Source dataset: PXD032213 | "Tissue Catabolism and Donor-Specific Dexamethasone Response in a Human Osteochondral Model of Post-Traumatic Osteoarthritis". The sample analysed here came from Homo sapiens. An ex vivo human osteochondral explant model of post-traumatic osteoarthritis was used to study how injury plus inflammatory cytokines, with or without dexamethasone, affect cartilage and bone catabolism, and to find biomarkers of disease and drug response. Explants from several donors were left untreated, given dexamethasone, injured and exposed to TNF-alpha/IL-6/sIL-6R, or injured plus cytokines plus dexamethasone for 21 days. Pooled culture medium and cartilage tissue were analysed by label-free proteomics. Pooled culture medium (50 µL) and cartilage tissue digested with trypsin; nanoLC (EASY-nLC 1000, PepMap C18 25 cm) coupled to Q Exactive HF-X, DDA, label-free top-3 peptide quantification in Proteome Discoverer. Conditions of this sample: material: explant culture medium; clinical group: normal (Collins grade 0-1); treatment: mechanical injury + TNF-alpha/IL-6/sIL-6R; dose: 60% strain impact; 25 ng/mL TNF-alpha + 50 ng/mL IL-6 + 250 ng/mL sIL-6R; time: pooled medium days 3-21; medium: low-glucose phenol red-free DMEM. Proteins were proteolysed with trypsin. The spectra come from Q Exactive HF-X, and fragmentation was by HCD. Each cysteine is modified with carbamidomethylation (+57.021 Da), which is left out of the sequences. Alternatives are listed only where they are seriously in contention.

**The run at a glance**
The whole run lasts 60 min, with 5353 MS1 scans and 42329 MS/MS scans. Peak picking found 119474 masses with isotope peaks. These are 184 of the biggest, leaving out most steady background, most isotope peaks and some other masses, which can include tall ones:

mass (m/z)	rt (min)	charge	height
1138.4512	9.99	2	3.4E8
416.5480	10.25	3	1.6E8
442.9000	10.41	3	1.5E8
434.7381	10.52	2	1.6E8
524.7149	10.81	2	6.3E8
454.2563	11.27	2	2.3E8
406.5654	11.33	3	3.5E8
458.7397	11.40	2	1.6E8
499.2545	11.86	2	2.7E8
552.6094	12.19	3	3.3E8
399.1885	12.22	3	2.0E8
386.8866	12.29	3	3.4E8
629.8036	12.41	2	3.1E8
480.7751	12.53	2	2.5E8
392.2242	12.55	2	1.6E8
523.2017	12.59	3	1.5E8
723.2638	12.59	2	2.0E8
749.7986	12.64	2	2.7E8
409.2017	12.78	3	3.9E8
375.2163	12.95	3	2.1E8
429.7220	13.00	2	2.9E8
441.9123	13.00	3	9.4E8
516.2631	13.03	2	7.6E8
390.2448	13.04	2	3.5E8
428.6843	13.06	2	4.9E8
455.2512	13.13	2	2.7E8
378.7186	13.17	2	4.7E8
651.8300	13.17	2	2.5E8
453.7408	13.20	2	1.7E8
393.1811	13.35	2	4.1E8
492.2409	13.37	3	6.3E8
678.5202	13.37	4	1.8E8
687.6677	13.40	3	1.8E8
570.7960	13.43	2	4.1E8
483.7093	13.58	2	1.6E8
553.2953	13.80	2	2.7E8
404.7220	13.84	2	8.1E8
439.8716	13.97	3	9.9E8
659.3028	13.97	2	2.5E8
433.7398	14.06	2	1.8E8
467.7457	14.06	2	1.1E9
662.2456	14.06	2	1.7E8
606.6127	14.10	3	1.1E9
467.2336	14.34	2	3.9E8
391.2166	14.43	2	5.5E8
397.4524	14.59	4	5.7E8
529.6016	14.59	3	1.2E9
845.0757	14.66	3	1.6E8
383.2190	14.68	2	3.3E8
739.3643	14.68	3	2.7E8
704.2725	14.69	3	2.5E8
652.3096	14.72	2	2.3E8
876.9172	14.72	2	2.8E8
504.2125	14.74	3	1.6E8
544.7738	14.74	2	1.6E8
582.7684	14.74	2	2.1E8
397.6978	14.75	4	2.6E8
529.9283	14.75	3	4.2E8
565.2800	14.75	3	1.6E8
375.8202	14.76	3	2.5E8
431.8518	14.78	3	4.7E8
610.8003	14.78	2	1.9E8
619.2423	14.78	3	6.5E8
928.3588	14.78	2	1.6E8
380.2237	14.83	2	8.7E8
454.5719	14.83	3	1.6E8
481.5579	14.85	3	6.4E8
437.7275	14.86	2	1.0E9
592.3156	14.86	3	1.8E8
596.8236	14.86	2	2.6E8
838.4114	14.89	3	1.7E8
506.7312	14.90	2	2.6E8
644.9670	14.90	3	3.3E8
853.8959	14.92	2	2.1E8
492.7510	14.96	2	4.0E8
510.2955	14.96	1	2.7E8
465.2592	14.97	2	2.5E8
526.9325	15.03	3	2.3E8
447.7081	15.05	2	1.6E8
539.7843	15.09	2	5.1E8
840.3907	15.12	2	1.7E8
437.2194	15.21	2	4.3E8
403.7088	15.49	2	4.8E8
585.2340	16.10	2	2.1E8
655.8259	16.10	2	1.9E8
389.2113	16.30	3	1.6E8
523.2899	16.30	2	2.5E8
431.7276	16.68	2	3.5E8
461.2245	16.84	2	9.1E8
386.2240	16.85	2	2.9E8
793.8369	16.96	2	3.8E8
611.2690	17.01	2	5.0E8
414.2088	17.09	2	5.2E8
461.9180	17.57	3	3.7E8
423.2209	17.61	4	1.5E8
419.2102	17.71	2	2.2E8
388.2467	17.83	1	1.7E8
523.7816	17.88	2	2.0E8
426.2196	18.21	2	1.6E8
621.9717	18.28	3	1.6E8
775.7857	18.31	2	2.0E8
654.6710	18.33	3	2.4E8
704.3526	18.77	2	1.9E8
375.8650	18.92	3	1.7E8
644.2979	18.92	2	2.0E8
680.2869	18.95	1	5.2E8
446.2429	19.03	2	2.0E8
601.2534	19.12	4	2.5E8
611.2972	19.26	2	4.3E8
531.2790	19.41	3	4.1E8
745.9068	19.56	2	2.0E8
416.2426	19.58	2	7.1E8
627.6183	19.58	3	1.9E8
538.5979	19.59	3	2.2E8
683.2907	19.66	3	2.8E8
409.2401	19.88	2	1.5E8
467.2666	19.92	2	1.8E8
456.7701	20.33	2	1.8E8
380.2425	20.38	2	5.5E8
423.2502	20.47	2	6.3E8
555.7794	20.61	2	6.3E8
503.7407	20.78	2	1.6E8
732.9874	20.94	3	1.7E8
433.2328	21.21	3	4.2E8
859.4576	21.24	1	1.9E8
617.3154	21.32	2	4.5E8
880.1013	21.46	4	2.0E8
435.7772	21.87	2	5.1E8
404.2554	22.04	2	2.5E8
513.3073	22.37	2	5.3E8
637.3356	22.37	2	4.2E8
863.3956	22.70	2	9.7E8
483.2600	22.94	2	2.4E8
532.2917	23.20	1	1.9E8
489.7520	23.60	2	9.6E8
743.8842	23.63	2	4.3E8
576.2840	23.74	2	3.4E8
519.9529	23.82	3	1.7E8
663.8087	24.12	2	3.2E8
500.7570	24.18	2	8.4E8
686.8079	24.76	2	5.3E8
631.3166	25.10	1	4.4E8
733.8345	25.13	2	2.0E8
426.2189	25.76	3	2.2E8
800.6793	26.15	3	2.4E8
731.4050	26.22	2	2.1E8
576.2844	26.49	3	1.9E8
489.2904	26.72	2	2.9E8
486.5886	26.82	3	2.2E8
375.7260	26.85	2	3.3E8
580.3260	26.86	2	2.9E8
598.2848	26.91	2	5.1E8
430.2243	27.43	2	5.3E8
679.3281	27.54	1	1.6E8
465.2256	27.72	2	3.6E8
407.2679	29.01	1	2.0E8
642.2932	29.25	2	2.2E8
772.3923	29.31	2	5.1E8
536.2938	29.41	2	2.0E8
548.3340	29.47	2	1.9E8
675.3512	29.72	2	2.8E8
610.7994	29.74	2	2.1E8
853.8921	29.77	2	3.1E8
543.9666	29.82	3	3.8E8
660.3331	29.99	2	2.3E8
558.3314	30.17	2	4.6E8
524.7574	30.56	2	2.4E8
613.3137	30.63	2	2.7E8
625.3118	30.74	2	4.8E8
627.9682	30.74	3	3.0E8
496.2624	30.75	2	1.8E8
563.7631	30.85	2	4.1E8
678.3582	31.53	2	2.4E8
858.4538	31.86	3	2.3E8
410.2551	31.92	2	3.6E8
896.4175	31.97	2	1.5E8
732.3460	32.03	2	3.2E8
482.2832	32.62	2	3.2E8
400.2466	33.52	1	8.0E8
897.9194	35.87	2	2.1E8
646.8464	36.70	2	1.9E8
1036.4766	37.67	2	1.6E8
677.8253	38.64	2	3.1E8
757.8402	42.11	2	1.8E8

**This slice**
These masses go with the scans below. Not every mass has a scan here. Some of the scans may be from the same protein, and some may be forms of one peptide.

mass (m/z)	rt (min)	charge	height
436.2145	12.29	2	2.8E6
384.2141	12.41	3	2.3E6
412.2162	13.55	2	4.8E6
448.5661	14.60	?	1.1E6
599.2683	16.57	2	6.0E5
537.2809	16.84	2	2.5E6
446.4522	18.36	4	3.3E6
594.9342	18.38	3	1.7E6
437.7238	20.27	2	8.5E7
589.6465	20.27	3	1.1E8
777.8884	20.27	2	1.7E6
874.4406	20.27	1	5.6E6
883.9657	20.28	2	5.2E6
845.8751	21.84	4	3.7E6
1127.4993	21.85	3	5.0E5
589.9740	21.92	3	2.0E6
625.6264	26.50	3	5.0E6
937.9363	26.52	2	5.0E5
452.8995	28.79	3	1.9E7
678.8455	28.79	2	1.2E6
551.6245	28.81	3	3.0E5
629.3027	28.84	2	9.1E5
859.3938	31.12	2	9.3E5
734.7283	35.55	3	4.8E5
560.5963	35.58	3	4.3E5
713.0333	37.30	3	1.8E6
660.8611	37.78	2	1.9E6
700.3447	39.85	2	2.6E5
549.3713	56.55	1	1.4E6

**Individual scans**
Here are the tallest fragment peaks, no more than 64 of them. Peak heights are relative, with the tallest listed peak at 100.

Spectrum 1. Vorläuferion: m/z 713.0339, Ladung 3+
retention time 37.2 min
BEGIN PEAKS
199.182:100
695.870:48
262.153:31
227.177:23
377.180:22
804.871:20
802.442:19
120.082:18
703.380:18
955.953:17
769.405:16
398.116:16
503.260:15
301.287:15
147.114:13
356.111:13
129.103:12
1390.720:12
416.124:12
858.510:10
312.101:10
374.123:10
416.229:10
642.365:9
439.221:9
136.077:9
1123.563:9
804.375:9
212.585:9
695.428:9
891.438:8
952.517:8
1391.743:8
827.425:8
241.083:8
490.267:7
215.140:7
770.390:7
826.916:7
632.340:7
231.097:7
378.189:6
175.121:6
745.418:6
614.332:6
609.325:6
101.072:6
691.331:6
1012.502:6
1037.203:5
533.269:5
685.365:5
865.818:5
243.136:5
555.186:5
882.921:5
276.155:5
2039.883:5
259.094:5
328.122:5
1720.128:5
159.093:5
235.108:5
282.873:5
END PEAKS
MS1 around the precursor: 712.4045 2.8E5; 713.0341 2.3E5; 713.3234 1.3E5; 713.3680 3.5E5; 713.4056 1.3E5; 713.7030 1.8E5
Match: LIEEDFPGIGDKVDAVYEK
Assignment confidence: near certain, 99%
What each peak is: y1 +K = 147.114, y2 +E = 276.155, y3 +Y = 439.221, y5 +AV = 609.325, y10 = 1123.563, y13 +PGI = 1390.720, y13++ = 695.870, y14++ +F = 769.405, y15++ +D = 826.916, y16++ +E = 891.438, y17++ +E = 955.953, y18++ +I = 1012.502, b2 +LI = 227.177, y1-H2O = 129.103, y16-NH3++ = 882.921, a2 = 199.182, internal-IE-CO = 215.140, internal-EE-CO = 231.097, internal-EE-H2O = 241.083, internal-IE = 243.136, internal-EE = 259.094, internal-EED-H2O = 356.111, internal-EED = 374.123, imm F = 120.082, imm Y = 136.077, y15++ 13C = 827.425

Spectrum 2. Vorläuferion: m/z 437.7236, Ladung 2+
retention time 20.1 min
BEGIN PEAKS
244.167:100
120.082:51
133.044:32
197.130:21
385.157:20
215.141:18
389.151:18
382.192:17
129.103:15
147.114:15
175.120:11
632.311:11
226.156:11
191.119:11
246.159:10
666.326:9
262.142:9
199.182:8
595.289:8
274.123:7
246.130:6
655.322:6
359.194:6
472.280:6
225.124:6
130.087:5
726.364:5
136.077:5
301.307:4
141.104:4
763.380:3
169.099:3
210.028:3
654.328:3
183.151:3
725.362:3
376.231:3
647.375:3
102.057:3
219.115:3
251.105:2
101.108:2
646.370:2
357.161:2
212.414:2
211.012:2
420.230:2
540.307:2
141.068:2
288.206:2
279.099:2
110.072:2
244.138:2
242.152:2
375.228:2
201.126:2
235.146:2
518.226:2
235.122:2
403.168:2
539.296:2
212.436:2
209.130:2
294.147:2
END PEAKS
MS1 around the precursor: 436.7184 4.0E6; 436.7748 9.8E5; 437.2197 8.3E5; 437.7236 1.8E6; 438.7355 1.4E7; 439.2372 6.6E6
Match: ELCLDPK
Assignment confidence: near certain, 99%
What each peak is: y1 +K = 147.114, y2 +P = 244.167, y3 +D = 359.194, y4 +L = 472.280, y5 +C = 632.311, b3 +ELC = 403.168, y1-H2O = 129.103, y1-NH3 = 130.087, y2-H2O = 226.156, b2-H2O = 225.124, b3-H2O = 385.157, a1 = 102.057, a2 = 215.141, internal-CLD = 389.151, imm K = 101.108, imm C(cam) = 133.044

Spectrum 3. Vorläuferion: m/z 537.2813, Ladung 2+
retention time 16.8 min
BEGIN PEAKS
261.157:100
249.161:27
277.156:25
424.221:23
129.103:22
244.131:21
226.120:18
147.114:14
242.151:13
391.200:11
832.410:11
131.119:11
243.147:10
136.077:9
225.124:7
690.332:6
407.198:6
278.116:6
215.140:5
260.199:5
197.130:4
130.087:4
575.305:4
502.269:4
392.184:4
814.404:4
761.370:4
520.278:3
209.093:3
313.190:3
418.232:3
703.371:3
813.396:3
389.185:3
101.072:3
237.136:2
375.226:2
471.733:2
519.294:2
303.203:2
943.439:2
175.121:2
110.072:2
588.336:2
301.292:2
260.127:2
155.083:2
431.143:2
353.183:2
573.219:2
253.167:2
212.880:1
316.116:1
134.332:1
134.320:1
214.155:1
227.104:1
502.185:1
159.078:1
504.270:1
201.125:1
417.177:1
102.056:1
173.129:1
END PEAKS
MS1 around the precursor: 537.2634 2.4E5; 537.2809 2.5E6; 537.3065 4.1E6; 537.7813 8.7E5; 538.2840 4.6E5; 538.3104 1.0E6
Match: LQAAN(deam)AEDIK
Assignment confidence: near certain, 99%
What each peak is: y1 +K = 147.114, y2 +I = 260.199, y3 +D = 375.226, y4 +E = 504.270, y5 +A = 575.305, y6 +N(deam) = 690.332, y7 +A = 761.370, y8 +A = 832.410, b2 +LQ = 242.151, b3 +A = 313.190, y1-H2O = 129.103, y1-NH3 = 130.087, y8-H2O = 814.404, y9-NH3 = 943.439, y9-H2O++ = 471.733, b2-NH3 = 225.124, a2 = 214.155, imm Q = 101.072, imm E = 102.056

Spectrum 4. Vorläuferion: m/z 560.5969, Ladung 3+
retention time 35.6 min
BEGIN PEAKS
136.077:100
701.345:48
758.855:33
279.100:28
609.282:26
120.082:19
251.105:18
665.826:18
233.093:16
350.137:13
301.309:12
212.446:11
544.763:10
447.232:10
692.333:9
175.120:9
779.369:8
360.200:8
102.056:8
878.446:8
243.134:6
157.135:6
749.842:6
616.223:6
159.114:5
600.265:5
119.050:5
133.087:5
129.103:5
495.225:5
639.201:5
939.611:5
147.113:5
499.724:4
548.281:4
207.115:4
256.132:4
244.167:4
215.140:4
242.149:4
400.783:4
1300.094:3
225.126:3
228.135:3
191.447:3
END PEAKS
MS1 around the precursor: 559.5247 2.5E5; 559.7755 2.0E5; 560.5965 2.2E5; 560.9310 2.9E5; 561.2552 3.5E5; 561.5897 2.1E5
Match: no confident match

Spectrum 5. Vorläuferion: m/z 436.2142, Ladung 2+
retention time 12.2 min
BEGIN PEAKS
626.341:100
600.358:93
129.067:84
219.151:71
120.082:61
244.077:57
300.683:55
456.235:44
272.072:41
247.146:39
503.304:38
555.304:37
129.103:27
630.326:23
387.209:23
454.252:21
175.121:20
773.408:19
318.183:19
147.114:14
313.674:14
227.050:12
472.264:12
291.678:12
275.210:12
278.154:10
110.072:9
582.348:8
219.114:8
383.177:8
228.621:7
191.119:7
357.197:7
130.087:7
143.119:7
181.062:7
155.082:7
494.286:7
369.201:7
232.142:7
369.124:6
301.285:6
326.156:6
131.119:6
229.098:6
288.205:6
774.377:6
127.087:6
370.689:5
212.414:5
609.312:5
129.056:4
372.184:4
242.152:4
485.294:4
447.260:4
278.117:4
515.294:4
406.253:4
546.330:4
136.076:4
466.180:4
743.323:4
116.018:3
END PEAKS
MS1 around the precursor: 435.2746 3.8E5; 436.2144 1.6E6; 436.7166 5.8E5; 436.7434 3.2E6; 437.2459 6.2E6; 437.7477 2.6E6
Match: (pyro)-QCPPMKK
Assignment confidence: near certain, 99%
What each peak is: y1 +K = 147.114, y2 +K = 275.210, y3 +M = 406.253, y4 +P = 503.304, y5 +P = 600.358, y5++ = 300.683, b2 +(pyro)-QC = 272.072, b3 +P = 369.124, b4 +P = 466.180, y1-H2O = 129.103, y1-NH3 = 130.087, y4-H2O = 485.294, y6-NH3++ = 372.184, a2 = 244.077, internal-PPM = 326.156, internal-PMK = 357.197, internal-PPMK = 454.252

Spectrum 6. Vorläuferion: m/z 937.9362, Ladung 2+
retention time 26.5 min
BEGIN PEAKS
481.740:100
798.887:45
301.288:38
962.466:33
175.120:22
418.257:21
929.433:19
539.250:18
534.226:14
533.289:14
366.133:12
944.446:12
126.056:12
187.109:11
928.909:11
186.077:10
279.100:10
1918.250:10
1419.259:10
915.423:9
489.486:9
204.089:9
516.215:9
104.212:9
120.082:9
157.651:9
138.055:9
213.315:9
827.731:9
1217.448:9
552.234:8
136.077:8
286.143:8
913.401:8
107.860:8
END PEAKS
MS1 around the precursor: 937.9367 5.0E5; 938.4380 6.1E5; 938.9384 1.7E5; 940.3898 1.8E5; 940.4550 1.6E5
Match: YDSVSVFN(deam)GAVSDDSRR
Assignment confidence: near certain, 99%
What each peak is: y1 +R = 175.120, y3 +SR = 418.257, y4 +D = 533.289, y9 = 962.466, y9++ = 481.740, y10++ +N(deam) = 539.250, y15++ = 798.887, b2 +YD = 279.100, b3 +S = 366.133, b5 +VS = 552.234, b8 +VFN(deam) = 913.401, y9-H2O = 944.446, b5-H2O = 534.226, precursor-NH3++ = 929.433, internal-SV = 187.109, imm F = 120.082, imm Y = 136.077

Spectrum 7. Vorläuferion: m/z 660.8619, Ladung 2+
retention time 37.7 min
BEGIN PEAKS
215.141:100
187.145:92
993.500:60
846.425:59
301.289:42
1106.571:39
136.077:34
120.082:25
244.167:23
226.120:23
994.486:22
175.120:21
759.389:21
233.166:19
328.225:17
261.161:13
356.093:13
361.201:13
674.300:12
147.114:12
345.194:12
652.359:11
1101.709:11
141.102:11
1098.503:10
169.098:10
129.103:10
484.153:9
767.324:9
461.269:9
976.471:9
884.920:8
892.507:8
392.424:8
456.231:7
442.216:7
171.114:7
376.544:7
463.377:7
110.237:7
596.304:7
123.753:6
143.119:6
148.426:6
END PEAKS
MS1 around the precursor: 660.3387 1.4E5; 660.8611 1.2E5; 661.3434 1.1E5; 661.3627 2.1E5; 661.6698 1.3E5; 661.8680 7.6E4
Match: TLLFSGNQVWR
Assignment confidence: near certain, 99%
What each peak is: y1 +R = 175.120, y2 +W = 361.201, y6 = 759.389, y7 +S = 846.425, y8 +F = 993.500, y9 +L = 1106.571, b2 +TL = 215.141, b3 +L = 328.225, y8-NH3 = 976.471, a2 = 187.145, internal-LF-CO = 233.166, internal-LF = 261.161, imm F = 120.082

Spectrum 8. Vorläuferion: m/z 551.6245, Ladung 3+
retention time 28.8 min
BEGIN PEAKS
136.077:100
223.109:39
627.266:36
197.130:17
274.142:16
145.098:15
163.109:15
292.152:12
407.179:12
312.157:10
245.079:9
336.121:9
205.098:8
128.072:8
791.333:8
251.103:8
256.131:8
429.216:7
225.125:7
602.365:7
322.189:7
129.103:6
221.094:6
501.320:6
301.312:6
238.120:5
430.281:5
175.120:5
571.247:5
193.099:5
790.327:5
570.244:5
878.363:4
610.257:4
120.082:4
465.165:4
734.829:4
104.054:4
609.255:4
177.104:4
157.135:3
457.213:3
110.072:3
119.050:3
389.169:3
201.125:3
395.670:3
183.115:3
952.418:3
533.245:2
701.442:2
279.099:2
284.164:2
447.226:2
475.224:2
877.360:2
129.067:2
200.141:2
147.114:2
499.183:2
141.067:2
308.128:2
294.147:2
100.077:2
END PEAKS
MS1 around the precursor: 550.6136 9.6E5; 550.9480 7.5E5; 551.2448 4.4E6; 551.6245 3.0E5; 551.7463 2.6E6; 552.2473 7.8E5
Match: LDSHPCLEVTAAALR
Assignment confidence: toss-up, 60%
Other candidates: something else [toss-up, 40%]
What each peak is: y1 +R = 175.120, y4 +AAL = 430.281, y5 +A = 501.320, y6 +T = 602.365, y7 +V = 701.442, b8 = 952.418, a2 = 201.125, imm H = 110.072

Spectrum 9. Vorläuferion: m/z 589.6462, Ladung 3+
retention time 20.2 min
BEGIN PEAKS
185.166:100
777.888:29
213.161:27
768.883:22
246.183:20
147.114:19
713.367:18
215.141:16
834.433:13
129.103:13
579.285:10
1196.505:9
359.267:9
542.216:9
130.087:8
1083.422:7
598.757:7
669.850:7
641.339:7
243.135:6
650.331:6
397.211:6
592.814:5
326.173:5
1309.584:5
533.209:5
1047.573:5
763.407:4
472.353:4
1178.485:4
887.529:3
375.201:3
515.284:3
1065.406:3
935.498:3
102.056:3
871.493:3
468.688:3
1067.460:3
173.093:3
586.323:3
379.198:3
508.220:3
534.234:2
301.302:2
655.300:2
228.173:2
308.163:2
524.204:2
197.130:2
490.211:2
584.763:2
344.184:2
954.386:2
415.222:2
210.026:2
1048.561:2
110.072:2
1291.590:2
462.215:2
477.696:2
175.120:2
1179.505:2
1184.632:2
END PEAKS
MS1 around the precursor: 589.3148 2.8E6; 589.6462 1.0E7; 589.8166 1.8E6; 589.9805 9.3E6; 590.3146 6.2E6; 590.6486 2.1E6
Match: VIESGPHCANTEIIVK
Assignment confidence: near certain, 99%
What each peak is: y1 +K = 147.114, y2 +V = 246.183, y3 +I = 359.267, y4 +I = 472.353, y8 = 887.529, y10++ +HC = 592.814, y11++ +P = 641.339, y12++ +G = 669.850, y13++ +S = 713.367, y14++ +E = 777.888, y15++ +I = 834.433, b2 +VI = 213.161, y1-H2O = 129.103, y1-NH3 = 130.087, y2-H2O = 228.173, y14-H2O++ = 768.883, a2 = 185.166, imm E = 102.056, imm H = 110.072
Likely co-fragmented peptide: EITALAPSTM(ox)K (2+), giving b2 = 243.135, b3 = 344.184, b4 = 415.222, y5 = 579.285, y7 = 763.407, y9 = 935.498

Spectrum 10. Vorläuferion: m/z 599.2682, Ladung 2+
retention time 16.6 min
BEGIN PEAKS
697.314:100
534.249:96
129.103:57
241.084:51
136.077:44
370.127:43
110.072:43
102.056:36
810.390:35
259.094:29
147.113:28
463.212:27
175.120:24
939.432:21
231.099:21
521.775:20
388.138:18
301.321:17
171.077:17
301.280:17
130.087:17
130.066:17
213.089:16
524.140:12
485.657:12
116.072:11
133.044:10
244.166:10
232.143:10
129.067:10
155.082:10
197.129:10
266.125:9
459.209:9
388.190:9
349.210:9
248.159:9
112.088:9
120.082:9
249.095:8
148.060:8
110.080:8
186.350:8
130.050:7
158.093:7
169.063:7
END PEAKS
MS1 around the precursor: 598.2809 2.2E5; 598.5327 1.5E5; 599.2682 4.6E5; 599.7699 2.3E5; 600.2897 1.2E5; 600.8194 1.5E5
Match: EEELYACQR
Assignment confidence: near certain, 99%
What each peak is: y1 +R = 175.120, y3 +CQ = 463.212, y4 +A = 534.249, y5 +Y = 697.314, y6 +L = 810.390, y7 +E = 939.432, b2 +EE = 259.094, b3 +E = 388.138, y1-NH3 = 158.093, b2-H2O = 241.084, b3-H2O = 370.127, a1 = 102.056, a2 = 231.099, imm R-NH3 = 112.088, imm C(cam) = 133.044, imm Y = 136.077

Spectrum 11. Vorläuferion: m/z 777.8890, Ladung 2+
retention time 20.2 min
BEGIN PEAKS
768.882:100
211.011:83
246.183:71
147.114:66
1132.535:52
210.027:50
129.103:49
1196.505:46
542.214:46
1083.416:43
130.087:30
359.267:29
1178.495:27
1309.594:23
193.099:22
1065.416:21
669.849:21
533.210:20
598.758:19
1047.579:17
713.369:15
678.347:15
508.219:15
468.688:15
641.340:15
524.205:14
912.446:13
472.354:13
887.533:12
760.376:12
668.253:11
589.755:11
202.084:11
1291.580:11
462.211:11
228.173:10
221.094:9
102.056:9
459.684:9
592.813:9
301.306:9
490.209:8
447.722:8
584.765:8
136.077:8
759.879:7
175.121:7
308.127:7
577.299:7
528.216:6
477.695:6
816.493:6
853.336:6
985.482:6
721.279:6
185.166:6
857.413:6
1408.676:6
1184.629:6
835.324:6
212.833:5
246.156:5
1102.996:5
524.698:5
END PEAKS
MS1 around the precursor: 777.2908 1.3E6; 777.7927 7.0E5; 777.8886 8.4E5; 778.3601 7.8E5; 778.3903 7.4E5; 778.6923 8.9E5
Relative to scan 9, this peptide measures about 212.15 Da lighter. The two peak together, so the shorter may have broken off the longer in the ion source. The peaks in common include that scan's y2, y3, y4, y8, y10++, y11++, y12++ and y13++.
Match: ESGPHCANTEIIVK
Assignment confidence: near certain, 99%
What each peak is: y1 +K = 147.114, y2 +V = 246.183, y3 +I = 359.267, y4 +I = 472.354, y7 +NTE = 816.493, y8 +A = 887.533, y10 +HC = 1184.629, y10++ = 592.813, y11++ +P = 641.340, y12++ +G = 669.849, y13++ +S = 713.369, b5 = 508.219, b6 +C = 668.253, b8 +AN = 853.336, b9++ +T = 477.695, b10 +E = 1083.416, b10++ = 542.214, b11 +I = 1196.505, b11++ = 598.758, b12 +I = 1309.594, b13 +V = 1408.676, y1-H2O = 129.103, y1-NH3 = 130.087, y2-H2O = 228.173, b5-H2O = 490.209, b7-H2O = 721.279, b8-H2O = 835.324, b9-H2O++ = 468.688, b10-H2O = 1065.416, b10-H2O++ = 533.210, b11-H2O = 1178.495, b11-H2O++ = 589.755, b12-H2O = 1291.580, a1 = 102.056, precursor-H2O++ = 768.882

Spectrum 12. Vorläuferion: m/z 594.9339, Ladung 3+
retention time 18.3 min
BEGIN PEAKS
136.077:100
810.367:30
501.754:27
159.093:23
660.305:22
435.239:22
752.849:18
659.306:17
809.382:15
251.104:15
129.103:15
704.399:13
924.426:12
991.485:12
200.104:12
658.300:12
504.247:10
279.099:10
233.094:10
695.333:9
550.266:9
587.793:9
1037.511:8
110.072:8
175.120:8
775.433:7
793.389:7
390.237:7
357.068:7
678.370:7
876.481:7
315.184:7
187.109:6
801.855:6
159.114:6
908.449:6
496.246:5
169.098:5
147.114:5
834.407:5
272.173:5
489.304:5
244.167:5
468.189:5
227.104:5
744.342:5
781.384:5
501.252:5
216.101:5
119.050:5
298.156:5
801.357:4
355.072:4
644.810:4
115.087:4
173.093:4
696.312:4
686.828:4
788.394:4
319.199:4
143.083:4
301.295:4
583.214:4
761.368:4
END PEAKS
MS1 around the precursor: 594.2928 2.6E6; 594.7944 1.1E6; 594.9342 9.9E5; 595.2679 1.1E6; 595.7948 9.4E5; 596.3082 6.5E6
Match: YDDTNHIMDKDYPR
Assignment confidence: near certain, 99%
What each peak is: y1 +R = 175.120, y2 +P = 272.173, y3 +Y = 435.239, y4 +D = 550.266, y5 +K = 678.370, y6 +D = 793.389, y7 +M = 924.426, y8 +I = 1037.511, y9++ +H = 587.793, y10++ +N = 644.810, y11++ +T = 695.333, y12++ +D = 752.849, y13++ +D = 810.367, b2 +YD = 279.099, y11-NH3++ = 686.828, y12-NH3++ = 744.342, y13-H2O++ = 801.357, y13-NH3++ = 801.855, a2 = 251.104, internal-TN = 216.101, internal-DTNH = 468.189, internal-KDYP = 504.247, imm H = 110.072, imm Y = 136.077

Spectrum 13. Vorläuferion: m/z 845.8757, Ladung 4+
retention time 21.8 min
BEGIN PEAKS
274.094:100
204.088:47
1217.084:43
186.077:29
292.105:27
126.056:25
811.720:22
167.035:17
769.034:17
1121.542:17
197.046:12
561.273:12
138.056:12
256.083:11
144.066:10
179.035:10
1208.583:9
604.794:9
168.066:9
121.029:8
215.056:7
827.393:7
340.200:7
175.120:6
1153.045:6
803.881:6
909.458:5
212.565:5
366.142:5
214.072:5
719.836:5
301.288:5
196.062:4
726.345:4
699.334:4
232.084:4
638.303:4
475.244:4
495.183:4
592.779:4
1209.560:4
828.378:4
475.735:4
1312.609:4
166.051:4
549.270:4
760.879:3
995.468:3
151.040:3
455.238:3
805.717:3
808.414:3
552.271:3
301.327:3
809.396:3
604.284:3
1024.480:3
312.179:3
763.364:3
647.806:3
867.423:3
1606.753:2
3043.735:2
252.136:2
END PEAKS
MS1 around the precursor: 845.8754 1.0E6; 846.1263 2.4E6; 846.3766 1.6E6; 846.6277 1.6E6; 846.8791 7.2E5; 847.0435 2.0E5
Match: GAPNKEETPATESPDTGLYYHR, carrying O-linked sugar of composition HexNAc1Hex1NeuAc2 (+947.323 Da) at an undetermined site
Assignment confidence: very likely, 90%
What each peak is: y1 +R = 175.120, y2 +H = 312.179, y3 +Y = 475.244, y4 +Y = 638.303, y6 +GL = 808.414, y7 +T = 909.458, y7++ = 455.238, y8 +D = 1024.480, y9 +P = 1121.542, y9++ = 561.273, y10 +S = 1208.583, y10++ = 604.794, y12++ +TE = 719.836, y14 +PA = 1606.753, y14++ = 803.881, y20++ = 1153.045, y20+++ = 769.034, b7 = 726.345, b8 +T = 827.393, b13 = 1312.609, y9-H2O++ = 552.271, b12-H2O++ = 604.284, b13-H2O++ = 647.806, ox HexNAc fragment = 138.056, ox HexNAc fragment = 144.066, ox HexNAc-2H2O = 168.066, ox HexNAc-H2O = 186.077, ox HexNAc = 204.088, ox NeuAc-H2O = 274.094, ox NeuAc = 292.105, ox HexHexNAc = 366.142, Y0+++ = 811.720, Y0++ = 1217.084, internal-PNK = 340.200, internal-PNKEET = 699.334

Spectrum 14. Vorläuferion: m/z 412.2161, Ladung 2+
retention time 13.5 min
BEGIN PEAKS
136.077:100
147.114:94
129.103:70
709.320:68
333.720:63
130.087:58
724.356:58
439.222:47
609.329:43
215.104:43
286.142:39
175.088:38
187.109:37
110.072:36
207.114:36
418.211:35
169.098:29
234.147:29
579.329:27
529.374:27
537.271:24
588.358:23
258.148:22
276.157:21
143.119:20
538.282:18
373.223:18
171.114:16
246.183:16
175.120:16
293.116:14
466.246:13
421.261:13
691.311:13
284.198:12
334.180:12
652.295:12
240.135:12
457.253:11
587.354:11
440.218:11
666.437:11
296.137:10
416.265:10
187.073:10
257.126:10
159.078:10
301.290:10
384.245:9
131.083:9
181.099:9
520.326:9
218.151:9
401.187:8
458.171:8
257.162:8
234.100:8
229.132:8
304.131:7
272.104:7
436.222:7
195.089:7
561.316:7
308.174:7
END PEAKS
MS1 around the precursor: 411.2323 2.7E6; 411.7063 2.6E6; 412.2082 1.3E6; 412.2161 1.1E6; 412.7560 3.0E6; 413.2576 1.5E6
Against scan 1, the neutral mass is about 1313.66 Da lighter. Recurring here: that scan's y1, y2, y3 and y5.
Match: VDAVYEK
Assignment confidence: near certain, 99%
What each peak is: y1 +K = 147.114, y2 +E = 276.157, y3 +Y = 439.222, y5 +AV = 609.329, y6 +D = 724.356, b2 +VD = 215.104, b3 +A = 286.142, y1-H2O = 129.103, y1-NH3 = 130.087, a2 = 187.109, a3 = 258.148, internal-AVY = 334.180, imm Y = 136.077

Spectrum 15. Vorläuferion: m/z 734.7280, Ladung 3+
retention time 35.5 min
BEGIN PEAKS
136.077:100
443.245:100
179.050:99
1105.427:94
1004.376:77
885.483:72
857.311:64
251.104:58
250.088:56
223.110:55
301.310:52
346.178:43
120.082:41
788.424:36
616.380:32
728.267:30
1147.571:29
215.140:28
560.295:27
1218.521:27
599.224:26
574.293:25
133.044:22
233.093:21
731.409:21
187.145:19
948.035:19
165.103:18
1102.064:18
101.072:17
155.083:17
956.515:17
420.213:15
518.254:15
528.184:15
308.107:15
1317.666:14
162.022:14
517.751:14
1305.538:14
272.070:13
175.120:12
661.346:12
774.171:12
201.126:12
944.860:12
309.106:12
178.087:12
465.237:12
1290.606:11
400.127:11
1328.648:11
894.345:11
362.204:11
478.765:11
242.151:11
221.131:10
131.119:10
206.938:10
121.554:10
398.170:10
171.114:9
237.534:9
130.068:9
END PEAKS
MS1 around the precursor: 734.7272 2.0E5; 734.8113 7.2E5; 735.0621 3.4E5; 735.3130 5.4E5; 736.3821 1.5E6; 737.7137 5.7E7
Match: FCGTFRPAPLVAPGN(deam)QVTLR
Assignment confidence: very likely, 90%
What each peak is: y1 +R = 175.120, y5 = 616.380, y6 +N(deam) = 731.409, y7 +G = 788.424, y8 +P = 885.483, y8++ = 443.245, y9 +A = 956.515, y9++ = 478.765, y18++ = 948.035, b2 +FC = 308.107, b9++ = 517.751, b10 +L = 1147.571, b10++ = 574.293, b12 +VA = 1317.666, internal-PGN(deam)Q = 398.170, imm Q = 101.072, imm F = 120.082, imm C(cam) = 133.044, b9++ 13C = 518.254

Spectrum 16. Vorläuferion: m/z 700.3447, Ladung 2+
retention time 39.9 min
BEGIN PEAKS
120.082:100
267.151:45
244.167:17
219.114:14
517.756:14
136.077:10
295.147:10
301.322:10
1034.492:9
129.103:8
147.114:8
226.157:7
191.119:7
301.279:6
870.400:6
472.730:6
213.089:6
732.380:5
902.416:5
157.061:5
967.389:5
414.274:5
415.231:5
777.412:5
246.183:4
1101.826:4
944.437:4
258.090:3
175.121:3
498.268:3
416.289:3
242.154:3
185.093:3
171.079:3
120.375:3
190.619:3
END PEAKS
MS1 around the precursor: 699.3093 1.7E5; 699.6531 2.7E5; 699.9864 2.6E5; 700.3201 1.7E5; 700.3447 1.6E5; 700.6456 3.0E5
Match: AFFPCFDTPAVK
Assignment confidence: near certain, 99%
What each peak is: y1 +K = 147.114, y2 +V = 246.183, y4 +PA = 414.274, y7 +FDT = 777.412, y9++ +PC = 517.756, b2 +AF = 219.114, y1-H2O = 129.103, a2 = 191.119, internal-PC = 258.090, internal-FF-CO = 267.151, internal-FF = 295.147, imm F = 120.082

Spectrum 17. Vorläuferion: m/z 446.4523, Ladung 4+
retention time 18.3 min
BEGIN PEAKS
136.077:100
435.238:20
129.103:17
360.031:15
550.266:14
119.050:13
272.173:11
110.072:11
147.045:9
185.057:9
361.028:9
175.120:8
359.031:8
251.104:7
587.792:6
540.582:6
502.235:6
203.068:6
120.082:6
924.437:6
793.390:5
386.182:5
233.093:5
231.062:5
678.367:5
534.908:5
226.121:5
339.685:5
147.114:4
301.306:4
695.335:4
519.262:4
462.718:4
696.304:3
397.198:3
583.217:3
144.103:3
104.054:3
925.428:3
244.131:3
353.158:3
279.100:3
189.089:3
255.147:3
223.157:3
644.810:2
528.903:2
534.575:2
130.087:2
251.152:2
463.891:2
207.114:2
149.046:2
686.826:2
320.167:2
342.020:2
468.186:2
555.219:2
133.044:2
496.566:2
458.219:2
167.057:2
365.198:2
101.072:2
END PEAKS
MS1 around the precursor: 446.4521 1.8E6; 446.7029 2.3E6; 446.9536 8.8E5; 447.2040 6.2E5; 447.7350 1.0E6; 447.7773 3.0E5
The same neutral mass as scan 12, at another charge and at about the same time. The peaks in common include scan 12's y3, y4, y5, y6, y7, y9++, y10++ and y11++.
Match: YDDTNHIMDKDYPR
Assignment confidence: near certain, 99%
What each peak is: y1 +R = 175.120, y2 +P = 272.173, y3 +Y = 435.238, y4 +D = 550.266, y5 +K = 678.367, y5++ = 339.685, y6 +D = 793.390, y6++ = 397.198, y7 +M = 924.437, y7++ = 462.718, y8++ +I = 519.262, y9++ +H = 587.792, y10++ +N = 644.810, y11++ +T = 695.335, y11+++ = 463.891, y12+++ +D = 502.235, y13+++ +D = 540.582, b2 +YD = 279.100, y2-NH3 = 255.147, y11-NH3++ = 686.826, a2 = 251.104, internal-DD-CO = 203.068, internal-HI-CO = 223.157, internal-DD = 231.062, internal-DK = 244.131, internal-HI = 251.152, internal-TNH = 353.158, internal-NHI = 365.198, internal-DTNH = 468.186, imm M = 104.054, imm H = 110.072, imm Y = 136.077

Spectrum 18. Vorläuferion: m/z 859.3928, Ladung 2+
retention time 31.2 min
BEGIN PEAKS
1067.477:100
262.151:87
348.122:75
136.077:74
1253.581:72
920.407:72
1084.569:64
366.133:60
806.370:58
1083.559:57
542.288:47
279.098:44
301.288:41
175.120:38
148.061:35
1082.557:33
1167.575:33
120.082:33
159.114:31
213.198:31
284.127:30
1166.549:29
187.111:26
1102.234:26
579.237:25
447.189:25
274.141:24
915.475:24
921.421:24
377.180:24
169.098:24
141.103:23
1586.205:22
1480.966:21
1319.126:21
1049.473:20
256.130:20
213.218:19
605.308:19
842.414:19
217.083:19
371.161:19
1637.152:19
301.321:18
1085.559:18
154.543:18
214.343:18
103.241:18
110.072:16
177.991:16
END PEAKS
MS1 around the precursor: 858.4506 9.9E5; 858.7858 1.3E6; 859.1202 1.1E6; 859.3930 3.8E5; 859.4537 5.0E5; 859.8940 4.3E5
Relative to scan 6, this peptide measures about 157.09 Da lighter. Shared peaks include that scan's b2, b3 and y1.
Match: YDSVSVFNGAVSDDSR
Assignment confidence: near certain, 99%
What each peak is: y1 +R = 175.120, y2 +S = 262.151, y3 +D = 377.180, y5 +SD = 579.237, y8 +GAV = 806.370, y9 +N = 920.407, y10 +F = 1067.477, y11 +V = 1166.549, y12 +S = 1253.581, b2 +YD = 279.098, b3 +S = 366.133, y10-H2O = 1049.473, b3-H2O = 348.122, b4-H2O = 447.189, internal-SV-CO = 159.114, internal-SV-H2O = 169.098, internal-SV = 187.111, internal-SVS-H2O = 256.130, internal-SVS = 274.141, imm F = 120.082, imm Y = 136.077

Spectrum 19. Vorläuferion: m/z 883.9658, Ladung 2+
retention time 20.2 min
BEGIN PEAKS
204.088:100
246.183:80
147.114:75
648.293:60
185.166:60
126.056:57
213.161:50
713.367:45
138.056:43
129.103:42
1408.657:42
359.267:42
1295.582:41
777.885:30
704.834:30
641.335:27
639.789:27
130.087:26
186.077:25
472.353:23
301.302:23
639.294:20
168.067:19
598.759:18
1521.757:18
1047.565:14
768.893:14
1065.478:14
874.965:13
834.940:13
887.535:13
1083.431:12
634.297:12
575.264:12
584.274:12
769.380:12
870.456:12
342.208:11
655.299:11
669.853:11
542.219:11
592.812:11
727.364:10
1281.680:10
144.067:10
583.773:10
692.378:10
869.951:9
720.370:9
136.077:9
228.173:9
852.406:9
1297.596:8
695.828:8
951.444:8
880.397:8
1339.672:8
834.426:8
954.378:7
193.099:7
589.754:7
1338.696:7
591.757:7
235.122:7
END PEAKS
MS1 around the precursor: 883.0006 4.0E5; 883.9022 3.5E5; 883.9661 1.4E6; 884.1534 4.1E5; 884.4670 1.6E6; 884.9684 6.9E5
The same neutral mass as scan 9, in a different charge state and at about the same time. The peaks in common include scan 9's y4, y8, y10++, y11++, y12++, y13++, y14++ and y15++.
Match: VIESGPHCANTEIIVK
Assignment confidence: near certain, 99%
What each peak is: y1 +K = 147.114, y2 +V = 246.183, y3 +I = 359.267, y4 +I = 472.353, y8 = 887.535, y9 +C = 1047.565, y10++ +H = 592.812, y11 +P = 1281.680, y11++ = 641.335, y12 +G = 1338.696, y12++ = 669.853, y13++ +S = 713.367, y14++ +E = 777.885, y15++ +I = 834.426, b2 +VI = 213.161, b3 +E = 342.208, b7 = 720.370, b8 +C = 880.397, b9 +A = 951.444, b10 +N = 1065.478, b11++ +T = 583.773, b12 +E = 1295.582, b12++ = 648.293, b13 +I = 1408.657, b13++ = 704.834, b14 +I = 1521.757, y1-H2O = 129.103, y1-NH3 = 130.087, y2-H2O = 228.173, y14-H2O++ = 768.893, y14-NH3++ = 769.380, b11-NH3++ = 575.264, b12-H2O++ = 639.294, b12-NH3++ = 639.789, b13-H2O++ = 695.828, a2 = 185.166, a7 = 692.378, a8 = 852.406, precursor-H2O++ = 874.965, internal-PH = 235.122, b11++ 13C = 584.274

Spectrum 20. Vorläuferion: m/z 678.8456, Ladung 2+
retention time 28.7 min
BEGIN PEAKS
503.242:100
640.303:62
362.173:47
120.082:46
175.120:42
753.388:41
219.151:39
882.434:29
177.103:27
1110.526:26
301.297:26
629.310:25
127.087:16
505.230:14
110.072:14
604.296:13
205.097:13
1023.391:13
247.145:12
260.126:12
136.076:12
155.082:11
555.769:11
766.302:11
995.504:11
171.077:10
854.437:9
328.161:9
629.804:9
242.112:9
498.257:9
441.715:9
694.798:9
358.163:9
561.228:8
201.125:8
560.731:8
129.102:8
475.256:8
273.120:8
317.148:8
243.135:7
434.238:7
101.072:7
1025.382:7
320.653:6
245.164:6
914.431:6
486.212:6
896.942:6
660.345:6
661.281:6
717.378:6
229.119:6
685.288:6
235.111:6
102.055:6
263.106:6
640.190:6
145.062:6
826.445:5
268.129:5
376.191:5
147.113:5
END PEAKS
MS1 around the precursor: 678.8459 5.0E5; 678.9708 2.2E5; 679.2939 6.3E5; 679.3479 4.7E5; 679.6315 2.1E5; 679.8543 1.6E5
Match: VFDLELHPACR
Assignment confidence: near certain, 99%
What each peak is: y1 +R = 175.120, y4 +PAC = 503.242, y5 +H = 640.303, y5++ = 320.653, y6 +L = 753.388, y7 +E = 882.434, y7++ = 441.715, y8 +L = 995.504, y8++ = 498.257, y9 +D = 1110.526, y9++ = 555.769, y10++ +F = 629.310, b2 +VF = 247.145, b3 +D = 362.173, b4 +L = 475.256, b5 +E = 604.296, b6 +L = 717.378, b7 +H = 854.437, y4-NH3 = 486.212, a2 = 219.151, a7 = 826.445, internal-DL-CO = 201.125, internal-DL = 229.119, internal-LE = 243.135, internal-DLE = 358.163, internal-FDLE = 505.230, imm E = 102.055, imm H = 110.072, imm F = 120.082

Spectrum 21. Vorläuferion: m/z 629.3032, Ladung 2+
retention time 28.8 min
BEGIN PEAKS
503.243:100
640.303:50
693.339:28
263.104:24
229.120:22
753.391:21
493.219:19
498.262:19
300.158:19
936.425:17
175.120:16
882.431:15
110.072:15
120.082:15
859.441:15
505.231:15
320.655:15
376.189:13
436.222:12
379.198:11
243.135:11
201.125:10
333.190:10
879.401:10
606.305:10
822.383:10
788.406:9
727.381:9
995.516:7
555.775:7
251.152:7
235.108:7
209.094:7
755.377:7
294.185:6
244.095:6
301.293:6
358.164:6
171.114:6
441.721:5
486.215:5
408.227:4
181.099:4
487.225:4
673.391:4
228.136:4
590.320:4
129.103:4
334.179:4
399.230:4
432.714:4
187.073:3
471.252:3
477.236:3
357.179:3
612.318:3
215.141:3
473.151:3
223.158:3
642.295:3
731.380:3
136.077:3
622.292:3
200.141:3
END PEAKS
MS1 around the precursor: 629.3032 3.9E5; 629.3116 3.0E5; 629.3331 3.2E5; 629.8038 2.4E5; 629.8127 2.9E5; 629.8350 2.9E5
Compared with scan 20, the neutral mass is about 99.08 Da lighter. The peaks in common include scan 20's y5, y5++, y6, y7, y7++, y8, y8++ and y9++.
Match: FDLELHPACR
Assignment confidence: very likely, 90%
What each peak is: y1 +R = 175.120, y4 +PAC = 503.243, y5 +H = 640.303, y5++ = 320.655, y6 +L = 753.391, y7 +E = 882.431, y7++ = 441.721, y8 +L = 995.516, y8++ = 498.262, y9++ +D = 555.775, b2 +FD = 263.104, b3 +L = 376.189, b4 +E = 505.231, b6 +LH = 755.377, y4-NH3 = 486.215, y7-H2O++ = 432.714, b4-H2O = 487.225, a2 = 235.108, a4 = 477.236, a6 = 727.381, internal-DL-CO = 201.125, internal-LE-CO = 215.141, internal-LH-CO = 223.158, internal-DL = 229.120, internal-LE = 243.135, internal-LH = 251.152, internal-DLE = 358.164, internal-DLEL = 471.252, imm H = 110.072, imm F = 120.082

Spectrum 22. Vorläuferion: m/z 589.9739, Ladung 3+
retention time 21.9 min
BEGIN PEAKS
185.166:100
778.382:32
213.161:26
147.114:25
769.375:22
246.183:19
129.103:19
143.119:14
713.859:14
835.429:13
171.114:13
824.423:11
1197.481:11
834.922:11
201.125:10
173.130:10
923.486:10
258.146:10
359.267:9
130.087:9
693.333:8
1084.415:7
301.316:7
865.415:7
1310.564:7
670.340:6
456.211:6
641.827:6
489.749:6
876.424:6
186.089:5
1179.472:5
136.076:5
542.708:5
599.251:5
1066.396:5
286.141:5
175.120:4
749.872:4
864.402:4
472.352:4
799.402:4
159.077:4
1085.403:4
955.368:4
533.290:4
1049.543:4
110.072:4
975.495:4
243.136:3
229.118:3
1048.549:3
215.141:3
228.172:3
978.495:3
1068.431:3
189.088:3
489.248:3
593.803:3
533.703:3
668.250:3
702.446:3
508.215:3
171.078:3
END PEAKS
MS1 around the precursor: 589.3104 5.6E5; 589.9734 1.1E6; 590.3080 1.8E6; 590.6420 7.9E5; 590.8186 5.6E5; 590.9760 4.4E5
Against scan 19, the neutral mass is about 0.98 Da heavier. The peaks in common include scan 19's b2, y1, y2, y3 and y4. Shifted by that mass, divided by the ion's charge: scan 19's y9 to 1048.549, y11++ to 641.827, y12++ to 670.340, y13++ to 713.859, y14++ to 778.382.
Match: VIESGPHCAN(deam)TEIIVK
Assignment confidence: very likely, 95%
What each peak is: y1 +K = 147.114, y2 +V = 246.183, y3 +I = 359.267, y4 +I = 472.352, y6 +TE = 702.446, y9 +CAN(deam) = 1048.549, y11++ +PH = 641.827, y12++ +G = 670.340, y13++ +S = 713.859, y14++ +E = 778.382, y15++ +I = 834.922, b2 +VI = 213.161, y1-H2O = 129.103, y1-NH3 = 130.087, y2-H2O = 228.172, y14-H2O++ = 769.375, a2 = 185.166, internal-IE-CO = 215.141, internal-IE = 243.136, imm H = 110.072, y15++ 13C = 835.429, y9 13C = 1049.543

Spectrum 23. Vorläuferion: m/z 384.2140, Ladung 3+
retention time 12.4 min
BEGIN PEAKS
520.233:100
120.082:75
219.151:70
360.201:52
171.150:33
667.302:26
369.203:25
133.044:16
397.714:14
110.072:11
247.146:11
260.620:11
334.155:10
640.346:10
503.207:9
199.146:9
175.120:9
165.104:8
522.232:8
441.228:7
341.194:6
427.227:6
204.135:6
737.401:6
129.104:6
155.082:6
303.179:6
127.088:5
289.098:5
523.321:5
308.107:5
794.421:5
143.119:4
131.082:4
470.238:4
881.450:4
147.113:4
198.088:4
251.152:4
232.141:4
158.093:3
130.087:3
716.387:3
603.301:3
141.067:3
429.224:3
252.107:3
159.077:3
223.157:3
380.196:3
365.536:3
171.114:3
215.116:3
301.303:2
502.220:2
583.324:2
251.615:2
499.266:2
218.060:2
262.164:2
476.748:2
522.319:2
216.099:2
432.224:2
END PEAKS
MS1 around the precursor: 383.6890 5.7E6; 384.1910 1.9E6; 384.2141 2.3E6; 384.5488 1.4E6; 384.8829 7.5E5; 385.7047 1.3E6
Match: VVASGPGLEHGK
Assignment confidence: near certain, 99%
What each peak is: y1 +K = 147.113, y2 +G = 204.135, y3 +H = 341.194, y4 +E = 470.238, y5 +L = 583.324, y6 +G = 640.346, y7 +P = 737.401, y7++ = 369.203, y8 +G = 794.421, y8++ = 397.714, y9 +S = 881.450, y9++ = 441.228, y10++ +A = 476.748, b2 +VV = 199.146, y1-H2O = 129.104, y1-NH3 = 130.087, y7-H2O++ = 360.201, y9-H2O++ = 432.224, a2 = 171.150, internal-ASG-H2O = 198.088, internal-ASG = 216.099, internal-LEH = 380.196, imm H = 110.072

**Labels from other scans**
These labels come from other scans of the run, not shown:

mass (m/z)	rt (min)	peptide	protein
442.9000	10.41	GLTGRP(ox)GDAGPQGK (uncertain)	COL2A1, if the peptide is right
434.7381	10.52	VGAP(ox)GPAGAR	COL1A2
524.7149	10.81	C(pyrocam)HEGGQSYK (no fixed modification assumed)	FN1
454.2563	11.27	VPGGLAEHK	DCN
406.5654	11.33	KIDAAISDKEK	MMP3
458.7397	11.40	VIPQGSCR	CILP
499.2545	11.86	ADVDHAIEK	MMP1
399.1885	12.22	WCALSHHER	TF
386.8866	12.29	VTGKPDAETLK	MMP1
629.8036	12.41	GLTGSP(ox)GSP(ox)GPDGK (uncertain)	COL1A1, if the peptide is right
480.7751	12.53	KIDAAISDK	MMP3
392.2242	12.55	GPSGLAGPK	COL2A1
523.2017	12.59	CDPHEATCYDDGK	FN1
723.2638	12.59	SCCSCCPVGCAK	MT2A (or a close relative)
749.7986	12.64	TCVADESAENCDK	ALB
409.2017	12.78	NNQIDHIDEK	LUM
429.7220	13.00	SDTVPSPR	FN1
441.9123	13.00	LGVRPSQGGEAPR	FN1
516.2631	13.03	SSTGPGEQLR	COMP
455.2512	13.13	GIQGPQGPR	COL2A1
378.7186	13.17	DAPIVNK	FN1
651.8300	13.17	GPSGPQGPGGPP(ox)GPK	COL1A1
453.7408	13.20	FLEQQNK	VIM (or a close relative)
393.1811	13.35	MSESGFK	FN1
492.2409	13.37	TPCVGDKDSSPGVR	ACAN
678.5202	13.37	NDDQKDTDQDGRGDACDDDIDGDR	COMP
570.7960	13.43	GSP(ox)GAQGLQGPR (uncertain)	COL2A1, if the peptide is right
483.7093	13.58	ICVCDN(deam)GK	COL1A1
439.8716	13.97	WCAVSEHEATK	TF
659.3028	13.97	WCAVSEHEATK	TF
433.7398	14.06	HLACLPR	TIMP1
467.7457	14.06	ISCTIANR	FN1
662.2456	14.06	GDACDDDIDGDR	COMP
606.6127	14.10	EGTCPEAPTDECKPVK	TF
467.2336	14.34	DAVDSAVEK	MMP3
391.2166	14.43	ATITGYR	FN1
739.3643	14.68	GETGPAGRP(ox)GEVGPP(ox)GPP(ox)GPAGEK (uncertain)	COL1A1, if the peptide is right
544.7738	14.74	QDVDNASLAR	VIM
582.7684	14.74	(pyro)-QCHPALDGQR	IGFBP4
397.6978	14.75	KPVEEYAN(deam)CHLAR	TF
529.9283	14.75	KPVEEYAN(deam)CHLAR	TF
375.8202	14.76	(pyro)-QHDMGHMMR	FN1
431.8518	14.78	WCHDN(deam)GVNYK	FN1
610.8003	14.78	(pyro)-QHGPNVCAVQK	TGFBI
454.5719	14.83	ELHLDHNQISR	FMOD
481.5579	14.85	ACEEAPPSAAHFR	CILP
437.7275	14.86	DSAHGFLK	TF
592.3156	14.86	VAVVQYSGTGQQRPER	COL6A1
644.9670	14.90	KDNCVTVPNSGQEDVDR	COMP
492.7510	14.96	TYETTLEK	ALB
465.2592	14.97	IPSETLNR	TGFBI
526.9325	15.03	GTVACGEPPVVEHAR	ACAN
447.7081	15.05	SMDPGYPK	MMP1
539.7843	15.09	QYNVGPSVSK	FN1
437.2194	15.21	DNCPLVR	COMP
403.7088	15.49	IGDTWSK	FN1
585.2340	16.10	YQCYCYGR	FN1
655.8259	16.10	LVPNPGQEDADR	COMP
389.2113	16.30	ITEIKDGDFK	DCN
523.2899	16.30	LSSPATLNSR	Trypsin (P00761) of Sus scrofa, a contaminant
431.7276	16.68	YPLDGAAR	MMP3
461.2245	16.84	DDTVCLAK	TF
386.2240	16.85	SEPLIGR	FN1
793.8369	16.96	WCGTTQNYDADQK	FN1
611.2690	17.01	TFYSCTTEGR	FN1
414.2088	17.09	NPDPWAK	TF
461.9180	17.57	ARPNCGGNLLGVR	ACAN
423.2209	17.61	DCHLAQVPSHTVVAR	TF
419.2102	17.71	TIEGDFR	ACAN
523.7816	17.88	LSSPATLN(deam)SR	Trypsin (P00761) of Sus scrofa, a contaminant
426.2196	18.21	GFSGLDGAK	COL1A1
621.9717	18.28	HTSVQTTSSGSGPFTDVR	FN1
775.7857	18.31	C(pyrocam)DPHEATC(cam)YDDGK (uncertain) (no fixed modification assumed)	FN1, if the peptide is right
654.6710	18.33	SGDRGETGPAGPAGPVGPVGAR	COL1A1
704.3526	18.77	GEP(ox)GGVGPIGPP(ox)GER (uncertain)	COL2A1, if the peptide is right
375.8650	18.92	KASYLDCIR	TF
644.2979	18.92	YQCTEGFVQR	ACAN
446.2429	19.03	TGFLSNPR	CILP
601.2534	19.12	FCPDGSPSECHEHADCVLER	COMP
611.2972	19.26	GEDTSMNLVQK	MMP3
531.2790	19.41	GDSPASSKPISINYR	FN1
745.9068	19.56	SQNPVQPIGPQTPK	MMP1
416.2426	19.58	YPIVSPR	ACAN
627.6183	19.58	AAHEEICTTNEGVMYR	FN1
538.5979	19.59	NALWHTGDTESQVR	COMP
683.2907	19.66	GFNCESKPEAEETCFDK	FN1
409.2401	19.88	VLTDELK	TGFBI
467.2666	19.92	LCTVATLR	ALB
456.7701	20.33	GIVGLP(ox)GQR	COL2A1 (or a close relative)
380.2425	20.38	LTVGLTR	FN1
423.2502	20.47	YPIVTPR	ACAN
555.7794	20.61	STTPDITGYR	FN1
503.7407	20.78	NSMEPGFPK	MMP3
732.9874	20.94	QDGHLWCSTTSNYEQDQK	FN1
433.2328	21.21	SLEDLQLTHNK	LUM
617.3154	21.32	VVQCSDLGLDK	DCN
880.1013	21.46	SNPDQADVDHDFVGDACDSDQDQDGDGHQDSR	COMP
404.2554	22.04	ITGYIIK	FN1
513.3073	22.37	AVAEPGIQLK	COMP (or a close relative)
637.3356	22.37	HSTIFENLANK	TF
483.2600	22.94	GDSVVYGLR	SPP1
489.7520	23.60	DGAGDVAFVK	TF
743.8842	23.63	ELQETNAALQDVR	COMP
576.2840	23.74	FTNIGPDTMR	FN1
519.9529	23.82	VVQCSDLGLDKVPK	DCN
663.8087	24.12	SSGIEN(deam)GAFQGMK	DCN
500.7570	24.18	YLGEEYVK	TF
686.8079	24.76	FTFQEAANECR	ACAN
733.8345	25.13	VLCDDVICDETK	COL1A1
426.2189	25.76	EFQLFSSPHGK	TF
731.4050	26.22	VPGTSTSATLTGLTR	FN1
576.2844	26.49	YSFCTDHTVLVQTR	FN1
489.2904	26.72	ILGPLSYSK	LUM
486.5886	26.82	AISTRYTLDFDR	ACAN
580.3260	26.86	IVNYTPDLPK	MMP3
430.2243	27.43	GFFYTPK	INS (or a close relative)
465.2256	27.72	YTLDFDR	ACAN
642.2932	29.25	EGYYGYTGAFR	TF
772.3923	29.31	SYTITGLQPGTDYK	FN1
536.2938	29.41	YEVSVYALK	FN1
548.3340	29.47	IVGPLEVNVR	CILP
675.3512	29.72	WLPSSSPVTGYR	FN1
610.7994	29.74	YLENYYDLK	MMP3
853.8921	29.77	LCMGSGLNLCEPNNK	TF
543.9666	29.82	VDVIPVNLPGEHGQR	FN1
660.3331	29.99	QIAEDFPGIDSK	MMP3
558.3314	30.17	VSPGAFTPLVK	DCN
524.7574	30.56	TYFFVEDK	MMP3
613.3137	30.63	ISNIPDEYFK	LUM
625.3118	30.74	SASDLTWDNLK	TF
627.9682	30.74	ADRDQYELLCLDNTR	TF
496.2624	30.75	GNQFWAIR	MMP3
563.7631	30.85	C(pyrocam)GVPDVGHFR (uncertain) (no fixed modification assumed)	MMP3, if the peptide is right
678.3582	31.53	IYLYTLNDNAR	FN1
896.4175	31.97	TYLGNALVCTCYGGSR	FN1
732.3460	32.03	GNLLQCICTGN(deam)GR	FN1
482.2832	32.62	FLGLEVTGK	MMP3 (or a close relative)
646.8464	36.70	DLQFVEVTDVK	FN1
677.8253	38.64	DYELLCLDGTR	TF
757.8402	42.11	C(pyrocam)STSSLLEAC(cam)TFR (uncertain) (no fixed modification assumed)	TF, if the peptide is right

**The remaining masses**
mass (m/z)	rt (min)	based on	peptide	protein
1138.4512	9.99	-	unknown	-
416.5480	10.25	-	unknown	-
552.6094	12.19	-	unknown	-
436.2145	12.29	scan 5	(pyro)-QCPPMKK	PCOLCE
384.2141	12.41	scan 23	VVASGPGLEHGK	FLNB
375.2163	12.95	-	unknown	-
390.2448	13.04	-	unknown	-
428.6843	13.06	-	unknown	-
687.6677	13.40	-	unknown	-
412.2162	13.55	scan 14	VDAVYEK	MMP13
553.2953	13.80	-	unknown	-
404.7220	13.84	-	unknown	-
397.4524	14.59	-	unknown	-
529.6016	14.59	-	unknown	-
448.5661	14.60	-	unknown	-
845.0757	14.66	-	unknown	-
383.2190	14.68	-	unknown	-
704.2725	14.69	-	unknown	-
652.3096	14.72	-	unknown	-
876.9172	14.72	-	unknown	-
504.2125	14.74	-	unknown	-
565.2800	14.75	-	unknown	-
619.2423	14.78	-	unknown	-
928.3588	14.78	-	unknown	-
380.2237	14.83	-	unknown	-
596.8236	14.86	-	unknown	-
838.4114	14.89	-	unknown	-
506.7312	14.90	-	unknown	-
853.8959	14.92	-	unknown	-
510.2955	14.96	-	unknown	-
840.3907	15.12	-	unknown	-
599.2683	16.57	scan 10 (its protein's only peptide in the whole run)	EEELYACQR	TMEM59 (rests on one peptide)
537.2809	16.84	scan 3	LQAAN(deam)AEDIK	NUCB1
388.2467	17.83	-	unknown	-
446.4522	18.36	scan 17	YDDTNHIMDKDYPR	MMP13
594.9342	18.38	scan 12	YDDTNHIMDKDYPR	MMP13
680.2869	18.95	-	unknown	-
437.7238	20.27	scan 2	ELCLDPK	CXCL8
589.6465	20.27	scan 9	VIESGPHCANTEIIVK	CXCL8
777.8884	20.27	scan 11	ESGPHCANTEIIVK	CXCL8
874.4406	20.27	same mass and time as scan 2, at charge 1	ELCLDPK	CXCL8
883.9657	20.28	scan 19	VIESGPHCANTEIIVK	CXCL8
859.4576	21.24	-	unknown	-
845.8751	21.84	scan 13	GAPNKEETPATESPDTGLYYHR with O-linked sugar of composition HexNAc1Hex1NeuAc2 (+947.323 Da); the site is not settled	NUCB1
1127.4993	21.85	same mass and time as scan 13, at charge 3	GAPNKEETPATESPDTGLYYHR plus O-linked sugar of composition HexNAc1Hex1NeuAc2 (+947.323 Da), site not determined	NUCB1
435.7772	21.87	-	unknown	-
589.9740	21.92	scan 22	VIESGPHCAN(deam)TEIIVK	CXCL8
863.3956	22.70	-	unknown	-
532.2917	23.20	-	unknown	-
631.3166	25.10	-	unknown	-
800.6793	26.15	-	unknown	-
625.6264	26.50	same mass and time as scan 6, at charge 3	YDSVSVFN(deam)GAVSDDSRR	PCOLCE
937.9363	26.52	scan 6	YDSVSVFN(deam)GAVSDDSRR	PCOLCE
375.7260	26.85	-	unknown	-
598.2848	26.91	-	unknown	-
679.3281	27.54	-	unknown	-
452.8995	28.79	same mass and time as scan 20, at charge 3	VFDLELHPACR	PCOLCE
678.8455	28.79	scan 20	VFDLELHPACR	PCOLCE
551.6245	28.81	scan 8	LDSHPCLEVTAAALR (uncertain)	RNPEP, if the peptide is right
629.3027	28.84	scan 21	FDLELHPACR	PCOLCE
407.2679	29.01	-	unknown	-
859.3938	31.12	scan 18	YDSVSVFNGAVSDDSR	PCOLCE
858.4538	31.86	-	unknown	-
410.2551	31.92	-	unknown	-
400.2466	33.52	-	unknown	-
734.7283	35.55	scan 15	FCGTFRPAPLVAPGN(deam)QVTLR	PCOLCE
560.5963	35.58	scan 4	unknown	-
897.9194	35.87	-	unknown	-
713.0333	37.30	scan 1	LIEEDFPGIGDKVDAVYEK	MMP13
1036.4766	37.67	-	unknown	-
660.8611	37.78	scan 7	TLLFSGNQVWR	MMP13
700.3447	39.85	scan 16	AFFPCFDTPAVK	RNPEP
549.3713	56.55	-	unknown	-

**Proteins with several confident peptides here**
- Scans 1, 7, 12, 14 and 17: 4 peptides of Collagenase 3 (MMP13, P45452). These scans cover residues 394-437 of its 471 residues.
- Scans 2, 9, 11, 19 and 22: 3 peptides of Interleukin-8 (CXCL8, P10145). These scans cover residues 54-69 and 75-81 of its 99 residues.
- Scans 3 and 13: 2 peptides of Nucleobindin-1 (NUCB1, Q02818). These scans cover residues 32-53 and 72-81 of its 461 residues.
- Scans 5, 6, 15, 18, 20 and 21: 6 peptides of Procollagen C-endopeptidase enhancer 1 (PCOLCE, Q15113). These scans cover residues 81-91, 111-130, 215-231 and 388-394 of its 449 residues.